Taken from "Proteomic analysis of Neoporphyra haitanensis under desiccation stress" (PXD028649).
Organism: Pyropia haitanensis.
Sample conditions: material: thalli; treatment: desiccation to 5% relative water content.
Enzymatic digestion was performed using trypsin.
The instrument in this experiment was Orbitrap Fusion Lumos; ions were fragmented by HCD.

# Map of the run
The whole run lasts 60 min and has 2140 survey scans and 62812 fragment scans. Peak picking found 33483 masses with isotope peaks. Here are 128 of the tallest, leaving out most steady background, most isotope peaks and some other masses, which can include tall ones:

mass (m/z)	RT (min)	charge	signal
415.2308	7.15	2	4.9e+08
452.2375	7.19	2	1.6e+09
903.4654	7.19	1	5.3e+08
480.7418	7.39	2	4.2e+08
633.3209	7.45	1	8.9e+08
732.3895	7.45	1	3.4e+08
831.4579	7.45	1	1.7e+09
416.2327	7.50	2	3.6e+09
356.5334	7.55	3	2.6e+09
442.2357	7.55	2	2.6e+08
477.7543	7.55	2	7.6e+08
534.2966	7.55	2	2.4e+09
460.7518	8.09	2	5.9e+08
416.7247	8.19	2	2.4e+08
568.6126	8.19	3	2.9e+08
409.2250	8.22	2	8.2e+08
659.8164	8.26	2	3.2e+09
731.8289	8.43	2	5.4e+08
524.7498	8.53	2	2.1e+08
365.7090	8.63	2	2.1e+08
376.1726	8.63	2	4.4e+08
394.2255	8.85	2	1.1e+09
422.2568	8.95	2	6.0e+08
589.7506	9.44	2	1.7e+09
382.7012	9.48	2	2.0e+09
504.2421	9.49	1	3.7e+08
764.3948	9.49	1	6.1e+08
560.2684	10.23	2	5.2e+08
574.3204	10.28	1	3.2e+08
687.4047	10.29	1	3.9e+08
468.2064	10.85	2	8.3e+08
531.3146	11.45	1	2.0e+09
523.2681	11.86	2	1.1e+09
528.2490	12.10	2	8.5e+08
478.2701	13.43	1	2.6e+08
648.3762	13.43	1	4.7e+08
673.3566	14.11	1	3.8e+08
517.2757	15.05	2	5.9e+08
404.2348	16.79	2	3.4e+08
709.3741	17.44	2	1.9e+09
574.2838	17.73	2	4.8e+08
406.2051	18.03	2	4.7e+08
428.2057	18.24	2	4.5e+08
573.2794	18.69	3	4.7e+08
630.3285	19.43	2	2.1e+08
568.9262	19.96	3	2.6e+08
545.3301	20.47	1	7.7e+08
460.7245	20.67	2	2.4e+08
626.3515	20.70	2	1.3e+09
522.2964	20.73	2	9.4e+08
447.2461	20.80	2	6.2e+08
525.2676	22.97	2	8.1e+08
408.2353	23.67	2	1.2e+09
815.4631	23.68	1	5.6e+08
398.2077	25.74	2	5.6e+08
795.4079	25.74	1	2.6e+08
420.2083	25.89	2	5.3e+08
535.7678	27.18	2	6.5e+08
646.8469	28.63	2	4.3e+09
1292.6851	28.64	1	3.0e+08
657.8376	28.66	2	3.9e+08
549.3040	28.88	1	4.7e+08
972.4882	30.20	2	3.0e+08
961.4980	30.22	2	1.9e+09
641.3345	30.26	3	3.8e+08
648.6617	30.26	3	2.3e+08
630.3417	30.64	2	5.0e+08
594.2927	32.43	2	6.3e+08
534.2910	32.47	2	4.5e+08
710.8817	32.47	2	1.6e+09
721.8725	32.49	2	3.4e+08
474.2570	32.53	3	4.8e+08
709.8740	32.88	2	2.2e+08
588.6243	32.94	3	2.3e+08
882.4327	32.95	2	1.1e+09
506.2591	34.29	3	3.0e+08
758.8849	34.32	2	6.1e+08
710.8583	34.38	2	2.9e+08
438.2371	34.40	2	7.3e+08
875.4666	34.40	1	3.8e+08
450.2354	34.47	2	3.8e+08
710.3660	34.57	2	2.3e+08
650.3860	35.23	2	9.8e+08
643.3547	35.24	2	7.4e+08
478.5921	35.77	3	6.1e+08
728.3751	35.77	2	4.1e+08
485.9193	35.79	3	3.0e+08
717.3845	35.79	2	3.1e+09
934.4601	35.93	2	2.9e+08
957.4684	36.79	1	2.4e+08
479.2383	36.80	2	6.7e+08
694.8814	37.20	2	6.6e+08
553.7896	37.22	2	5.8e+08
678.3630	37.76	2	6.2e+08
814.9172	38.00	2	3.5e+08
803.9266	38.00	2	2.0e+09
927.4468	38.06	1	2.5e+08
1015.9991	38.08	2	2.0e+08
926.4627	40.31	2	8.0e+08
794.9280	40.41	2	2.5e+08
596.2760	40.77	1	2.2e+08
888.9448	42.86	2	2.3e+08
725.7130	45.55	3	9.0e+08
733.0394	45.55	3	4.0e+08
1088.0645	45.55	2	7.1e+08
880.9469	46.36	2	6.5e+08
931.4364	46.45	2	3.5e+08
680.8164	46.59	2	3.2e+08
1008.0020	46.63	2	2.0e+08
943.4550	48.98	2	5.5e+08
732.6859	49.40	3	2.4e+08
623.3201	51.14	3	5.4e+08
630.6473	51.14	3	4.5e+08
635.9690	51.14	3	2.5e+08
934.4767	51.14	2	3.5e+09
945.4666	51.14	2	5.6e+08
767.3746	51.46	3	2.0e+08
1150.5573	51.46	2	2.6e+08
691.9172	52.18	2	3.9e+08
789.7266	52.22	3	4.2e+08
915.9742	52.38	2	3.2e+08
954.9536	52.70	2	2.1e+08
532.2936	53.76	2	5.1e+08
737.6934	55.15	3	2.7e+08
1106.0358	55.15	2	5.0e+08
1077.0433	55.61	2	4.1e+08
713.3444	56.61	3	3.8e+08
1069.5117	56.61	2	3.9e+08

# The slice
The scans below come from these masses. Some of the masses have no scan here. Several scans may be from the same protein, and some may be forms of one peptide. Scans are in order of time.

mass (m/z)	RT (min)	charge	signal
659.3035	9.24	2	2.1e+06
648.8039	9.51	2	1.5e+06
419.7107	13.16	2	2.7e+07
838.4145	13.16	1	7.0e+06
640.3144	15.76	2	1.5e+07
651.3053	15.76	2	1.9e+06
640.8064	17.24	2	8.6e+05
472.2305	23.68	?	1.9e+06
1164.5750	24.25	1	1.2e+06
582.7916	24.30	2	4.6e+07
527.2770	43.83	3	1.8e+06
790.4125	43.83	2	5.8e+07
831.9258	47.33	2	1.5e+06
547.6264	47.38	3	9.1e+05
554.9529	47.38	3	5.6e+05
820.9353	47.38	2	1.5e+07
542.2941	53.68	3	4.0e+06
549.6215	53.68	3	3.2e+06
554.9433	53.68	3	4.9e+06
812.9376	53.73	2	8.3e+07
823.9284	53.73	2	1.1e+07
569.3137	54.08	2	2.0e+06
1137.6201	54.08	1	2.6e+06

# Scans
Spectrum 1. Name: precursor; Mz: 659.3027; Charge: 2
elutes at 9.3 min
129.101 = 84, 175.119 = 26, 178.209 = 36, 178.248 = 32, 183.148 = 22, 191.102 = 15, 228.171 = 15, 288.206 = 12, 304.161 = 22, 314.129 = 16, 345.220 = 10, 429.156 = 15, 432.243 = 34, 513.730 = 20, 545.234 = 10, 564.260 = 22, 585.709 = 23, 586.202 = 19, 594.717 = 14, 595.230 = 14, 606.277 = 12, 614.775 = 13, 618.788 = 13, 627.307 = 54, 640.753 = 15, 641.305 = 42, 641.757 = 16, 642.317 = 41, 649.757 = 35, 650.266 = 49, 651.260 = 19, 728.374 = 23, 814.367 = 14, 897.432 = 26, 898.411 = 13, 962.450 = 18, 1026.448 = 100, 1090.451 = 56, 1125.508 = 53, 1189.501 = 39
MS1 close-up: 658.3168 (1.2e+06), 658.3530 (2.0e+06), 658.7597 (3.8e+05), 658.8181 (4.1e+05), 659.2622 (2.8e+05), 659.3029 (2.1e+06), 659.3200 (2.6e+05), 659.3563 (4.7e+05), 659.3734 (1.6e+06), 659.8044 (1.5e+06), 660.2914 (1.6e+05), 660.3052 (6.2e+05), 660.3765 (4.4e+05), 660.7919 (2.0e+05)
Ions assigned:
- y2, 191.10
- y4, 429.16
- y8, 814.37
- y10, 1090.45
- y11, 1189.50
- b2, 228.17
- b9, 1026.45
- b9^2+, 513.73
- b10^2+, 564.26
- b11^2+, 614.78
- y11-CH4SO, 1125.51
- b9-CH4SO, 962.45
- parent-CH4SO^2+, 627.31
Suggested sequence: KVEM(ox)NATVDTTA with a sodium ion in place of a proton (+21.982 Da); the site is not settled
Posterior probability: 90%
Source protein: Uncharacterized protein (I4F81_012594, A0ACC3CJY5, Pyropia yezoensis)

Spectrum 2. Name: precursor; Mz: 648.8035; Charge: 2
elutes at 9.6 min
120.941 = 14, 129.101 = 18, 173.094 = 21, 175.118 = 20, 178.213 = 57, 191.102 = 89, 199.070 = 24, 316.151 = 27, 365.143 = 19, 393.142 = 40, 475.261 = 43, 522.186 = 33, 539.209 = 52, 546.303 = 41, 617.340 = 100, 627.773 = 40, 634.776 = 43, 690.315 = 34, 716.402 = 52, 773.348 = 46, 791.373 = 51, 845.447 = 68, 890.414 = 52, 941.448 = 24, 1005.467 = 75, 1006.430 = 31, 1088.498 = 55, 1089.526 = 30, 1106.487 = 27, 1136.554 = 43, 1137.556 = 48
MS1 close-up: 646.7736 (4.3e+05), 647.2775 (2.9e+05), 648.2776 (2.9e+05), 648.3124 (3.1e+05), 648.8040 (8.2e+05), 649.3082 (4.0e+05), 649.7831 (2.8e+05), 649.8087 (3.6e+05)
Ions assigned:
- y2, 191.10
- b6, 690.32
- b7, 791.37
- b8, 890.41
- b9, 1005.47
- b10, 1106.49
- y2-H2O, 173.09
- b7-H2O, 773.35
- b10-H2O, 1088.50
- int. TVD, 316.15
Suggested sequence: KVEM(ox)N(deam)ATVDTTA
Posterior probability: 80%
Source protein: Uncharacterized protein (I4F81_012594, A0ACC3CJY5, Pyropia yezoensis), if the peptide is right

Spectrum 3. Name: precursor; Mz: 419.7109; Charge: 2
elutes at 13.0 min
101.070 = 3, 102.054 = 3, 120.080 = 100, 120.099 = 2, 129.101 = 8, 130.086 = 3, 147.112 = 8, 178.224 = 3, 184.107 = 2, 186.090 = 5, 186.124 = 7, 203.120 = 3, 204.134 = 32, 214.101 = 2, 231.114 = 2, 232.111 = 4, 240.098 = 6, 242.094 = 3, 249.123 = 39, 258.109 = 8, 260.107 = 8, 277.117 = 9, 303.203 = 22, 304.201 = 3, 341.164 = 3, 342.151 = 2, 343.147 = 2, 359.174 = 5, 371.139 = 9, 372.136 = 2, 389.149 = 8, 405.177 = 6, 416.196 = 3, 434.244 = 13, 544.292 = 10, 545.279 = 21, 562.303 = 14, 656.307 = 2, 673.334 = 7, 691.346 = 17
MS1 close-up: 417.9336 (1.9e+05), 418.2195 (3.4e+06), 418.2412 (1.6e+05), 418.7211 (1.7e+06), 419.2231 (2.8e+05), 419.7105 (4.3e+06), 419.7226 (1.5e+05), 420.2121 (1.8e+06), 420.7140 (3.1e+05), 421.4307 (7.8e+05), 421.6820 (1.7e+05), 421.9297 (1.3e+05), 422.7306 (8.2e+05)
Ions assigned:
- y1, 147.11
- y2, 204.13
- y3, 303.20
- y4, 434.24
- y5, 562.30
- y6, 691.35
- b2, 277.12
- b3, 405.18
- y1-H2O, 129.10
- y1-NH3, 130.09
- y2-H2O, 186.12
- y5-NH3, 545.28
- y6-H2O, 673.33
- a2, 249.12
- int. QM-CO, 232.11
- int. EQ-H2O, 240.10
- int. EQ, 258.11
- int. QM, 260.11
- int. QMV, 359.17
- int. EQM-H2O, 371.14
- int. EQM, 389.15
- int. QMVG, 416.20
- Imm-Q, 101.07
- Imm-E, 102.05
- Imm-F, 120.08
Suggested sequence: FEQMVGK
Posterior probability: 99%
Source protein: Uncharacterized protein (I4F81_012594, A0ACC3CJY5, Pyropia yezoensis)

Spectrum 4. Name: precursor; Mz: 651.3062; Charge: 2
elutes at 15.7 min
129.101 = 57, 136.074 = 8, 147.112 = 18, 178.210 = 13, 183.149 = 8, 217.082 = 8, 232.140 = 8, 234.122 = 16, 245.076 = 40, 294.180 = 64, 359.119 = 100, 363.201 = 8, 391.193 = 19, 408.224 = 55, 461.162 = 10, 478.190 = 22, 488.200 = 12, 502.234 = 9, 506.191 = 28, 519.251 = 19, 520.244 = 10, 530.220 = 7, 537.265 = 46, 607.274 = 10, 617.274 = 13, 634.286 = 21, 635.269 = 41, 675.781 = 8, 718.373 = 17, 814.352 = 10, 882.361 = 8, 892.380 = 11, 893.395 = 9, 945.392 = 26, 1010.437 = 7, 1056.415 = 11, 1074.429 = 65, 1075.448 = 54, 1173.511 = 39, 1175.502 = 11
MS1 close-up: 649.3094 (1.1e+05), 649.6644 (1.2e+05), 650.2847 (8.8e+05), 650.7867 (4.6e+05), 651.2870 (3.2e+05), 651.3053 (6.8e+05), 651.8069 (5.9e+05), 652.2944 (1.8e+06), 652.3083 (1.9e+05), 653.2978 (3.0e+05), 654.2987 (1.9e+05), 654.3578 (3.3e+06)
Ions assigned:
- y8, 814.35
- y9, 945.39
- y10, 1074.43
- y11, 1173.51
- y10-H2O, 1056.42
Suggested sequence: KVEMNATVDTTA + a sodium ion in place of a proton (+21.982 Da) (site open)
Posterior probability: 40%
Source protein: Uncharacterized protein (I4F81_012594, A0ACC3CJY5, Pyropia yezoensis), if the peptide is right

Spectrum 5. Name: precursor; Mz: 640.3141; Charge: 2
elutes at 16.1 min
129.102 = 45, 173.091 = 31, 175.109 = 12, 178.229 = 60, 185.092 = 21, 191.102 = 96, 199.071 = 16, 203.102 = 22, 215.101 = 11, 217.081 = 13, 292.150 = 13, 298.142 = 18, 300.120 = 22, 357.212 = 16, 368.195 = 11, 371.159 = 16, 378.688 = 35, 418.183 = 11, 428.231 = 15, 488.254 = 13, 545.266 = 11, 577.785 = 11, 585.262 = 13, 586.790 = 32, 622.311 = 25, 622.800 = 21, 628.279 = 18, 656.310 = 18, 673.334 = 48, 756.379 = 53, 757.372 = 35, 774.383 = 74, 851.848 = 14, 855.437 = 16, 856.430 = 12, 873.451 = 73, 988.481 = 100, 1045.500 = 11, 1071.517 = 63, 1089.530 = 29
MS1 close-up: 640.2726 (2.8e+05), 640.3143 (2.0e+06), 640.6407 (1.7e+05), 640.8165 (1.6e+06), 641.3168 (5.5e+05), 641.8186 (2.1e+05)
Relative to scan 1, this peptide measures about 37.98 Da lighter. The peaks in common include scan 1's y2. Moved by the same mass, divided by the ion's charge: that scan's b9 to 988.48, b10^2+ to 545.27.
Ions assigned:
- y2, 191.10
- y3, 292.15
- b3, 357.21
- b4, 488.25
- b6, 673.33
- b7, 774.38
- b8, 873.45
- b9, 988.48
- b10, 1089.53
- b10^2+, 545.27
- y2-H2O, 173.09
- b6-NH3, 656.31
- b7-H2O, 756.38
- b7-H2O^2+, 378.69
- b8-H2O, 855.44
- b8-NH3, 856.43
- b10-H2O, 1071.52
- b11-H2O^2+, 586.79
- int. TT-CO, 175.11
- int. TT-H2O, 185.09
- int. DT-H2O, 199.07
- int. TT, 203.10
- int. VD, 215.10
- int. DT, 217.08
Suggested sequence: KVEMNATVDTTA
Posterior probability: 99%
Source protein: Uncharacterized protein (I4F81_012594, A0ACC3CJY5, Pyropia yezoensis)

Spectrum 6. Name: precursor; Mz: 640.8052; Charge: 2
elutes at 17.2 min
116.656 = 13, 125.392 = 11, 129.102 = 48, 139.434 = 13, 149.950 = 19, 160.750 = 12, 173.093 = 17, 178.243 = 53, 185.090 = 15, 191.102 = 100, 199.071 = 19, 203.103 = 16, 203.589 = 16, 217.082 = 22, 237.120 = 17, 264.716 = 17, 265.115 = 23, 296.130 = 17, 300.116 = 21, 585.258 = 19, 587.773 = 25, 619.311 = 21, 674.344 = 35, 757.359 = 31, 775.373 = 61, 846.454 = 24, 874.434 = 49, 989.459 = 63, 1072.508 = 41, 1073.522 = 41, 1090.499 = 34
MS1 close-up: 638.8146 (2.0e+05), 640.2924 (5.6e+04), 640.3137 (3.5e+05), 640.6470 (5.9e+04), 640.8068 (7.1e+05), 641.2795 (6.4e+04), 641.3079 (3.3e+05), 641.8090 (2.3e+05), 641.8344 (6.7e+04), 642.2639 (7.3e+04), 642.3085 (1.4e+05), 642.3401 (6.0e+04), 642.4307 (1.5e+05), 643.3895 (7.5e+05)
Relative to scan 5, this peptide measures about 0.98 Da heavier. The peaks in common include scan 5's y2. Moved by the same mass: scan 5's b7 to 775.37, b8 to 874.43, b9 to 989.46, b10 to 1090.50.
Ions assigned:
- y2, 191.10
- b7, 775.37
- b8, 874.43
- b9, 989.46
- b10, 1090.50
- y2-H2O, 173.09
- b7-H2O, 757.36
- b10-H2O, 1072.51
- b11-NH3^2+, 587.77
- int. TT-H2O, 185.09
- int. DT-H2O, 199.07
- int. TT, 203.10
- int. DT, 217.08
Suggested sequence: KVEMN(deam)ATVDTTA
Posterior probability: 70%
Source protein: Uncharacterized protein (I4F81_012594, A0ACC3CJY5, Pyropia yezoensis), if the peptide is right

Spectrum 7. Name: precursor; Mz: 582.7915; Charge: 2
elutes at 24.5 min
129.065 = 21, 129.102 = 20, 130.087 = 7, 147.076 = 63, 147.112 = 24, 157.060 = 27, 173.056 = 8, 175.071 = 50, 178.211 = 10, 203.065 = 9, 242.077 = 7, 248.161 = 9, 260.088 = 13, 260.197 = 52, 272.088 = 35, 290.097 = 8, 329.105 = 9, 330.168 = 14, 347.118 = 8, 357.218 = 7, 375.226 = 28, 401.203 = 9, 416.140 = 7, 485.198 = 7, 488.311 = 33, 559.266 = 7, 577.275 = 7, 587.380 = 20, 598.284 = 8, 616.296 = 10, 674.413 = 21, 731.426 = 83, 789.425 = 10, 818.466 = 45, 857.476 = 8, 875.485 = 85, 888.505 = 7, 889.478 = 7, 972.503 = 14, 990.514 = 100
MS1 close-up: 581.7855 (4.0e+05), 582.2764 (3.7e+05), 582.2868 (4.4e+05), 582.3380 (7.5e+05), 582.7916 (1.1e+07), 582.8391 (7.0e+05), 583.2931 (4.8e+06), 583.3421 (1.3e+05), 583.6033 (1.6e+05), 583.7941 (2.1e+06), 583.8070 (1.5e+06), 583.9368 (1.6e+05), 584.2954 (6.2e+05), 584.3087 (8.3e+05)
Ions assigned:
- y1, 147.11
- y2, 260.20
- y3, 375.23
- y4, 488.31
- y5, 587.38
- y6, 674.41
- y7, 731.43
- y8, 818.47
- y9, 875.49
- y10, 990.51
- b2, 175.07
- b3, 290.10
- b4, 347.12
- y1-H2O, 129.10
- y1-NH3, 130.09
- y3-H2O, 357.22
- y9-H2O, 857.48
- y10-H2O, 972.50
- b2-H2O, 157.06
- b3-H2O, 272.09
- b4-H2O, 329.11
- b5-H2O, 416.14
- a2, 147.08
- int. DG, 173.06
- int. SD, 203.07
- int. SDG-H2O, 242.08
- int. SDG, 260.09
Suggested sequence: SSDGSGSVLDIK
Posterior probability: 99%
Source protein: Uncharacterized protein (I4F81_012594, A0ACC3CJY5, Pyropia yezoensis)

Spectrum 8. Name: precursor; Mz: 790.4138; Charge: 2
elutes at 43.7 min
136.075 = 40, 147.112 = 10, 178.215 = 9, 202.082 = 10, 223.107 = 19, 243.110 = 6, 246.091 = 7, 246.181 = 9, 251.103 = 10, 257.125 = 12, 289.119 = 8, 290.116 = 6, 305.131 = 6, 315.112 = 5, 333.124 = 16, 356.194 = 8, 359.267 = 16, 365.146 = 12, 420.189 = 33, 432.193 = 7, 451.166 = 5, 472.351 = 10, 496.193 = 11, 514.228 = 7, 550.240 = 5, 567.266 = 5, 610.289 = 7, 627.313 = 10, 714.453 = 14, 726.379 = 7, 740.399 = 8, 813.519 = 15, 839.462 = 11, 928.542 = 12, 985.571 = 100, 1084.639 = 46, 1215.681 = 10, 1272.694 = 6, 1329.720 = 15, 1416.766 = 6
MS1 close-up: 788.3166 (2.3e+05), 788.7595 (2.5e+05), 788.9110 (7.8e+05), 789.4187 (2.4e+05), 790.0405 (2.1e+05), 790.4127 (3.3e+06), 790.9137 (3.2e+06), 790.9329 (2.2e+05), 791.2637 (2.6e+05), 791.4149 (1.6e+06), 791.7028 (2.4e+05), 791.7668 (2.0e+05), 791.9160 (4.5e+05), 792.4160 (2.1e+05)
Ions assigned:
- y1, 147.11
- y2, 246.18
- y3, 359.27
- y4, 472.35
- y6, 714.45
- y7, 813.52
- y8, 928.54
- y9, 985.57
- y10, 1084.64
- y11, 1215.68
- y12, 1272.69
- y13, 1329.72
- y14, 1416.77
- b2, 251.10
- b4, 365.15
- b5, 496.19
- b3-H2O, 290.12
- a2, 223.11
- int. SGG, 202.08
- int. NQ, 243.11
- int. GGM, 246.09
- int. SGGM, 333.12
- int. NQI, 356.19
- Imm-Y, 136.08
Suggested sequence: YSGGMVGDVNQILVK
Posterior probability: 99%
Source protein: Uncharacterized protein (I4F81_012594, A0ACC3CJY5, Pyropia yezoensis)

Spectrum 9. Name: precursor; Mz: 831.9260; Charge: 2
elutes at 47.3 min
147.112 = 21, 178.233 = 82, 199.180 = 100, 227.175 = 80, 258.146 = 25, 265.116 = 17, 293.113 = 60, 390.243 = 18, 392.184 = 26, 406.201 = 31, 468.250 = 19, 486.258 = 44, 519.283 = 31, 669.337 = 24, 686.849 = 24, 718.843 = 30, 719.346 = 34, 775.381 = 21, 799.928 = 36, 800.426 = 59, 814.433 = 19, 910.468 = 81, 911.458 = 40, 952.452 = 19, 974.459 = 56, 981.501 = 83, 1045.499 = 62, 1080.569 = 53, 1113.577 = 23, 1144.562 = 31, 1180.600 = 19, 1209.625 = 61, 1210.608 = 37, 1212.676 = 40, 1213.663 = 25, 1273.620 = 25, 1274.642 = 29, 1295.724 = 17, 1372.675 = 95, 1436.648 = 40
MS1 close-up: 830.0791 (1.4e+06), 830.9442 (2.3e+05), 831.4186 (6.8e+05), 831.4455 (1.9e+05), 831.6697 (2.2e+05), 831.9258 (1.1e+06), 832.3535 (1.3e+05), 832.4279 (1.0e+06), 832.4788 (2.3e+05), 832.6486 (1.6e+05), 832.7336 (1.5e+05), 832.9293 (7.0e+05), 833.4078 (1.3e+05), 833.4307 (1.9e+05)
Ions assigned:
- y1, 147.11
- y8, 974.46
- y9, 1045.50
- y10, 1144.56
- y11, 1273.62
- y12, 1436.65
- y12^2+, 718.84
- y13^2+, 775.38
- b2, 227.18
- b3, 390.24
- b4, 519.28
- y8-CH4SO, 910.47
- y9-CH4SO, 981.50
- y10-CH4SO, 1080.57
- y12-CH4SO, 1372.68
- a2, 199.18
- parent-CH4SO^2+, 799.93
- int. YEV, 392.18
- y12^2+ M+1, 719.35
- parent-CH4SO^2+ M+1, 800.43
Suggested sequence: LLYEVAPIGYVM(ox)EK, carrying a sodium ion in place of a proton (+21.982 Da) at an undetermined site
Posterior probability: 90%
Source protein: Uncharacterized protein (I4F81_012594, A0ACC3CJY5, Pyropia yezoensis)

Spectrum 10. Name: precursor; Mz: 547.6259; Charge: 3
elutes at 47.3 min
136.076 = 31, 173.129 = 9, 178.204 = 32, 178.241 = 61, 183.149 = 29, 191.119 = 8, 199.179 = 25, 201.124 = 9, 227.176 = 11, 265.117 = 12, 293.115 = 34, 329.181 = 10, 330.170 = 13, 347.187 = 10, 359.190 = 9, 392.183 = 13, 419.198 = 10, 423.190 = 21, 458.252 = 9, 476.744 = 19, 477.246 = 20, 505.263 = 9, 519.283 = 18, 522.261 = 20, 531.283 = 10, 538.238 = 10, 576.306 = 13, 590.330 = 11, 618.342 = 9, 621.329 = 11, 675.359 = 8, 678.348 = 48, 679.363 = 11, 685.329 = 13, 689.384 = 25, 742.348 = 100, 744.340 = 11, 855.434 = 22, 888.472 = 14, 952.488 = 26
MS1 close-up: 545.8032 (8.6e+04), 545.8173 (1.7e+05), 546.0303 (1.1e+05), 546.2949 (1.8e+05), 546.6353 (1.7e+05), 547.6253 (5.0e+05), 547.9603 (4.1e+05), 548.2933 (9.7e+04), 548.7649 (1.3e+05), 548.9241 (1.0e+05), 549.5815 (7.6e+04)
Against scan 9, the neutral mass is about 21.98 Da lighter. Recurring here: that scan's b2 and b4. Moved by the same mass: that scan's y8 to 952.49.
Ions assigned:
- y3, 423.19
- y4, 522.26
- y5, 685.33
- y6, 742.35
- y7, 855.43
- y8, 952.49
- y8^2+, 476.74
- b2, 227.18
- b4, 519.28
- b5, 618.34
- b6, 689.38
- y5-CH4SO, 621.33
- y6-CH4SO, 678.35
- a2, 199.18
- int. YE-CO, 265.12
- int. YE, 293.12
- int. YEV, 392.18
- Imm-Y, 136.08
- y8^2+ M+1, 477.25
Suggested sequence: LLYEVAPIGYVM(ox)EK
Posterior probability: 99%
Source protein: Uncharacterized protein (I4F81_012594, A0ACC3CJY5, Pyropia yezoensis)

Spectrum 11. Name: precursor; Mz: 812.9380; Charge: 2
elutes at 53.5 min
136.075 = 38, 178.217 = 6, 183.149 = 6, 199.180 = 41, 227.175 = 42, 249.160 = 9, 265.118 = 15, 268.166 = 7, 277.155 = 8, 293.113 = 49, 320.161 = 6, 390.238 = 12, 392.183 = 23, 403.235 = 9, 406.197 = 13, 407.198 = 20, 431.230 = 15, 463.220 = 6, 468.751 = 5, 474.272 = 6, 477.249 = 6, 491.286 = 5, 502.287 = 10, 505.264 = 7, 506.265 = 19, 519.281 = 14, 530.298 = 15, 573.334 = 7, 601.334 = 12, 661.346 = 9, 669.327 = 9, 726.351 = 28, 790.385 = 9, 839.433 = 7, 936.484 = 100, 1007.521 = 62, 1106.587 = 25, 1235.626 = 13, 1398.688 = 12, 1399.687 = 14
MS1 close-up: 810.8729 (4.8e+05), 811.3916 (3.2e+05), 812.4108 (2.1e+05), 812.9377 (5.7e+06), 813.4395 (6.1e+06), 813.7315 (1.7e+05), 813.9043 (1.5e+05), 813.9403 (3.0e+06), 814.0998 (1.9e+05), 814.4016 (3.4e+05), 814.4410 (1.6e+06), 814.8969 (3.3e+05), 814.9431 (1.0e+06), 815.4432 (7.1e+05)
Compared with scan 10, this peptide measures about 15.99 Da lighter. Shared peaks include scan 10's b2 and b4. Moved by the same mass: that scan's y3 to 407.20, y4 to 506.27, y5 to 669.33, y6 to 726.35, y7 to 839.43.
Ions assigned:
- y3, 407.20
- y4, 506.27
- y5, 669.33
- y6, 726.35
- y7, 839.43
- y8, 936.48
- y8^2+, 468.75
- y9, 1007.52
- y10, 1106.59
- y11, 1235.63
- y12, 1398.69
- b2, 227.18
- b3, 390.24
- b4, 519.28
- a2, 199.18
- a4, 491.29
- int. LY-CO, 249.16
- int. YE-CO, 265.12
- int. VAP, 268.17
- int. LY, 277.16
- int. YE, 293.11
- int. GYV, 320.16
- int. YEV, 392.18
- int. LYE, 406.20
- int. PIGY, 431.23
- int. YEVA, 463.22
- int. LYEV, 505.26
- int. PIGYV, 530.30
- Imm-Y, 136.08
- y12 M+1, 1399.69
Suggested sequence: LLYEVAPIGYVMEK
Posterior probability: 99%
Source protein: Uncharacterized protein (I4F81_012594, A0ACC3CJY5, Pyropia yezoensis)

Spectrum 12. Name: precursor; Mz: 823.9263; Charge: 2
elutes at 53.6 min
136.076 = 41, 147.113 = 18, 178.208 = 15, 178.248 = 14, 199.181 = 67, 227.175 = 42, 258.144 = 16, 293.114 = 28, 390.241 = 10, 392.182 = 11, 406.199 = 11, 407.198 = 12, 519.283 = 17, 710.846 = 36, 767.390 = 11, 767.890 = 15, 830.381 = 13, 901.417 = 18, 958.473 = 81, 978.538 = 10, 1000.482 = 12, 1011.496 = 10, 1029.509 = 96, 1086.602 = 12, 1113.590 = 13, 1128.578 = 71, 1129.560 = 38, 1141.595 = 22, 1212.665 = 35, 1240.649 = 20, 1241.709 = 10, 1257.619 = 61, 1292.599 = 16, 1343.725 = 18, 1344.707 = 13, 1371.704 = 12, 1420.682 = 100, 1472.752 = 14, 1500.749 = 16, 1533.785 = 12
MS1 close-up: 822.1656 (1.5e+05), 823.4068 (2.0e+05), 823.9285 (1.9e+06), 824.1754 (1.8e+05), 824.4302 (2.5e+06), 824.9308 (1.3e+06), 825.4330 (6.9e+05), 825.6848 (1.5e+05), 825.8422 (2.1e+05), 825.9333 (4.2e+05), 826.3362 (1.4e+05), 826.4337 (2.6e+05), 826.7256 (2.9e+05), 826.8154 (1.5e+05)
Ions assigned: no assignments
Suggested sequence: no confident match

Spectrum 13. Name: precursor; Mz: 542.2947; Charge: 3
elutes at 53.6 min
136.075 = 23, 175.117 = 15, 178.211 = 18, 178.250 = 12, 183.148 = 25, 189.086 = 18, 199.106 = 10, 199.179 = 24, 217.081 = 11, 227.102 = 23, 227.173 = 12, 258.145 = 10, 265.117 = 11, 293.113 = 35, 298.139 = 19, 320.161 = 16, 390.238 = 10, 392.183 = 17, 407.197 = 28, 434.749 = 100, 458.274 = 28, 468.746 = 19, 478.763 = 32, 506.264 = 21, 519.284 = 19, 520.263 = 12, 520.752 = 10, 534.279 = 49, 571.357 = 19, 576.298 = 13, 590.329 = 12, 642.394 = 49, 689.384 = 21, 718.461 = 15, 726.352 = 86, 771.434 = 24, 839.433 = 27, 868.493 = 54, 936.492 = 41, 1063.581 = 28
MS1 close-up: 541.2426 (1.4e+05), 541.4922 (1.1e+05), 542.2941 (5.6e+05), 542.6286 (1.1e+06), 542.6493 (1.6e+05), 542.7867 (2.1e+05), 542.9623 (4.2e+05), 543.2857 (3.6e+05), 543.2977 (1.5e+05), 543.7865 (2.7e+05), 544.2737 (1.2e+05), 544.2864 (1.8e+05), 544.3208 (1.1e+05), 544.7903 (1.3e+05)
The same neutral mass as scan 11, at another charge and at about the same time. Recurring here: that scan's b3, b4, y3, y4, y6, y7, y8 and y8^2+.
Ions assigned:
- y3, 407.20
- y4, 506.26
- y6, 726.35
- y7, 839.43
- y8, 936.49
- y8^2+, 468.75
- b2, 227.17
- b3, 390.24
- b4, 519.28
- b6, 689.38
- y2-H2O, 258.15
- a2, 199.18
- int. GYV, 320.16
- int. YEV, 392.18
- Imm-Y, 136.08
Suggested sequence: LLYEVAPIGYVMEK
Posterior probability: 99%
Source protein: Uncharacterized protein (I4F81_012594, A0ACC3CJY5, Pyropia yezoensis)

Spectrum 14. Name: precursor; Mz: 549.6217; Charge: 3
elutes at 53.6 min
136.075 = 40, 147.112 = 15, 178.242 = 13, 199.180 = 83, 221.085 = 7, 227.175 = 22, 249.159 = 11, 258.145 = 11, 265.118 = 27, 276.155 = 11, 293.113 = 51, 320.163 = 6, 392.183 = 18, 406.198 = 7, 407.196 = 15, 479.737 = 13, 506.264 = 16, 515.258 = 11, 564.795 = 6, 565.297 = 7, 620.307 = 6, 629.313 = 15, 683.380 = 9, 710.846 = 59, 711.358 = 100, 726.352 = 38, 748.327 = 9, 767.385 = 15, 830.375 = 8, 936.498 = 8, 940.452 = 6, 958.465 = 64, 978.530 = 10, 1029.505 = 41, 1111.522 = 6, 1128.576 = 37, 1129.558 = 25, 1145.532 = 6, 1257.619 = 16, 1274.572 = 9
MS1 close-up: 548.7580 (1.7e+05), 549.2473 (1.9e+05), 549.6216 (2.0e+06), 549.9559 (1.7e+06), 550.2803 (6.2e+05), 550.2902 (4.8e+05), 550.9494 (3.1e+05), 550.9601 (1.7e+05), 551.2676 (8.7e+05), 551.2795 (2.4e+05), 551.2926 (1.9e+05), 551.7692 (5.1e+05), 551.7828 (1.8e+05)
Ions assigned: no assignments
Suggested sequence: none found

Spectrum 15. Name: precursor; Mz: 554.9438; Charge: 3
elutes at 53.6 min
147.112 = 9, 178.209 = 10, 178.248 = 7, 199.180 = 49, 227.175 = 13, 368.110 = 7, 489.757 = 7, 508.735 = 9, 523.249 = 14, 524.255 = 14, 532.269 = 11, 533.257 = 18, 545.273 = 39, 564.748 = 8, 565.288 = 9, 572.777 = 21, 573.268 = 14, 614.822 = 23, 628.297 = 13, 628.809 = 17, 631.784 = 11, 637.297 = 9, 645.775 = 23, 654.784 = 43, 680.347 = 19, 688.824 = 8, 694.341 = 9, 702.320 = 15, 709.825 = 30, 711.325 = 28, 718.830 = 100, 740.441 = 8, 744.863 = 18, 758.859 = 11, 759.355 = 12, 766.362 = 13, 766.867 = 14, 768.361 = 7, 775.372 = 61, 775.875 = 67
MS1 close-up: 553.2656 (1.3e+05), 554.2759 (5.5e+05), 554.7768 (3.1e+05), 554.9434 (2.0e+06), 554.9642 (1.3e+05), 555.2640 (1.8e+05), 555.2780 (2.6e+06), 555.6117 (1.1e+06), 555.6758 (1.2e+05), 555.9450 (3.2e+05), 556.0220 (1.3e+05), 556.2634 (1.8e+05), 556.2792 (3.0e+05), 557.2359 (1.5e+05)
Ions assigned: no assignments
Suggested sequence: not identified

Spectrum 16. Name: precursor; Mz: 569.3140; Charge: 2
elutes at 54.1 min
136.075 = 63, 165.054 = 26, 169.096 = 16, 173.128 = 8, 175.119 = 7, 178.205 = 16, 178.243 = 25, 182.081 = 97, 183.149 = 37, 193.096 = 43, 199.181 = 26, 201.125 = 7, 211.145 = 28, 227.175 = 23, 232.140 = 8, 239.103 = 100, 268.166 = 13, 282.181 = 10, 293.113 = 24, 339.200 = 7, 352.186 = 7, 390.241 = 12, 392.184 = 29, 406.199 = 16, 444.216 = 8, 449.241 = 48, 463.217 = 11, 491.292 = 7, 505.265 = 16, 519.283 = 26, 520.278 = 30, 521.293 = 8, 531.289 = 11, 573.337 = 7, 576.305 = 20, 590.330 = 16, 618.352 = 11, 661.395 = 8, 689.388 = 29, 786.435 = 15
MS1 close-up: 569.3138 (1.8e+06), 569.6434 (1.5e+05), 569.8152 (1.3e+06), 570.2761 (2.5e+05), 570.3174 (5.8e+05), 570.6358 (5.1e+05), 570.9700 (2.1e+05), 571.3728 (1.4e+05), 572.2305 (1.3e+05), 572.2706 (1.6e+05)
Against scan 11, the neutral mass is about 487.25 Da lighter. Shared peaks include that scan's b2, b3 and b4. Moved by the same mass: scan 11's y5 to 182.08 (y1 here), y6 to 239.10 (y2 here), y7 to 352.19 (y3 here), y8 to 449.24 (y4 here), y9 to 520.28 (y5 here).
Ions assigned:
- y1, 182.08
- y2, 239.10
- y3, 352.19
- y4, 449.24
- y5, 520.28
- b2, 227.18
- b3, 390.24
- b4, 519.28
- b5, 618.35
- b6, 689.39
- b7, 786.44
- a2, 199.18
- a6, 661.40
- int. AP, 169.10
- int. PI-CO, 183.15
- int. PI, 211.15
- int. VAP, 268.17
- int. API, 282.18
- int. YE, 293.11
- int. APIG, 339.20
- int. YEV, 392.18
- int. LYE, 406.20
- int. YEVA, 463.22
- int. LYEV, 505.27
- Imm-Y, 136.08
Suggested sequence: LLYEVAPIGY
Posterior probability: 99%
Source protein: Uncharacterized protein (I4F81_012594, A0ACC3CJY5, Pyropia yezoensis)

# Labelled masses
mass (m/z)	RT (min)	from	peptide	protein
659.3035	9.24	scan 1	KVEM(ox)NATVDTTA and a sodium ion in place of a proton (+21.982 Da), position not fixed by the fragments	Uncharacterized protein (A0ACC3CJY5)
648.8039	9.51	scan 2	KVEM(ox)N(deam)ATVDTTA (uncertain)	Uncharacterized protein (A0ACC3CJY5), if the peptide is right
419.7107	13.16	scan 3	FEQMVGK	Uncharacterized protein (A0ACC3CJY5)
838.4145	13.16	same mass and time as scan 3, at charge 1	FEQMVGK	Uncharacterized protein (A0ACC3CJY5)
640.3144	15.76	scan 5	KVEMNATVDTTA	Uncharacterized protein (A0ACC3CJY5)
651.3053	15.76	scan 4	KVEMNATVDTTA with a sodium ion in place of a proton (+21.982 Da) (unlocalised) (only a guess)	Uncharacterized protein (A0ACC3CJY5), if the peptide is right
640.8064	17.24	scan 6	KVEMN(deam)ATVDTTA (uncertain)	Uncharacterized protein (A0ACC3CJY5), if the peptide is right
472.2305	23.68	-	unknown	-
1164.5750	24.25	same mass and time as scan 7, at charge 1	SSDGSGSVLDIK	Uncharacterized protein (A0ACC3CJY5)
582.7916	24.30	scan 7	SSDGSGSVLDIK	Uncharacterized protein (A0ACC3CJY5)
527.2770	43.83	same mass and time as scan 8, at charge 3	YSGGMVGDVNQILVK	Uncharacterized protein (A0ACC3CJY5)
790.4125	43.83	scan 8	YSGGMVGDVNQILVK	Uncharacterized protein (A0ACC3CJY5)
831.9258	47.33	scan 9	LLYEVAPIGYVM(ox)EK plus a sodium ion in place of a proton (+21.982 Da), site not determined	Uncharacterized protein (A0ACC3CJY5)
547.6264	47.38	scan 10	LLYEVAPIGYVM(ox)EK	Uncharacterized protein (A0ACC3CJY5)
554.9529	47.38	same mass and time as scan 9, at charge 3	LLYEVAPIGYVM(ox)EK and a sodium ion in place of a proton (+21.982 Da), position not fixed by the fragments	Uncharacterized protein (A0ACC3CJY5)
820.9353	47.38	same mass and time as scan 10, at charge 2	LLYEVAPIGYVM(ox)EK	Uncharacterized protein (A0ACC3CJY5)
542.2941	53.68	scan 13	LLYEVAPIGYVMEK	Uncharacterized protein (A0ACC3CJY5)
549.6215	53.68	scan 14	unknown	-
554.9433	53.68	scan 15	unknown	-
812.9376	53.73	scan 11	LLYEVAPIGYVMEK	Uncharacterized protein (A0ACC3CJY5)
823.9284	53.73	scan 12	unknown	-
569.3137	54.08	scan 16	LLYEVAPIGY	Uncharacterized protein (A0ACC3CJY5)
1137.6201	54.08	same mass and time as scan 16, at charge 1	LLYEVAPIGY	Uncharacterized protein (A0ACC3CJY5)

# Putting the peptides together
- Scans 1, 3, 5, 7, 8, 9, 10, 11, 13 and 16: 6 peptides of Uncharacterized protein (I4F81_012594, A0ACC3CJY5, Pyropia yezoensis). These scans cover residues 272-286, 305-318, 323-334 and 355-373 of its 373 residues. Scans 2, 4 and 6 may belong here too.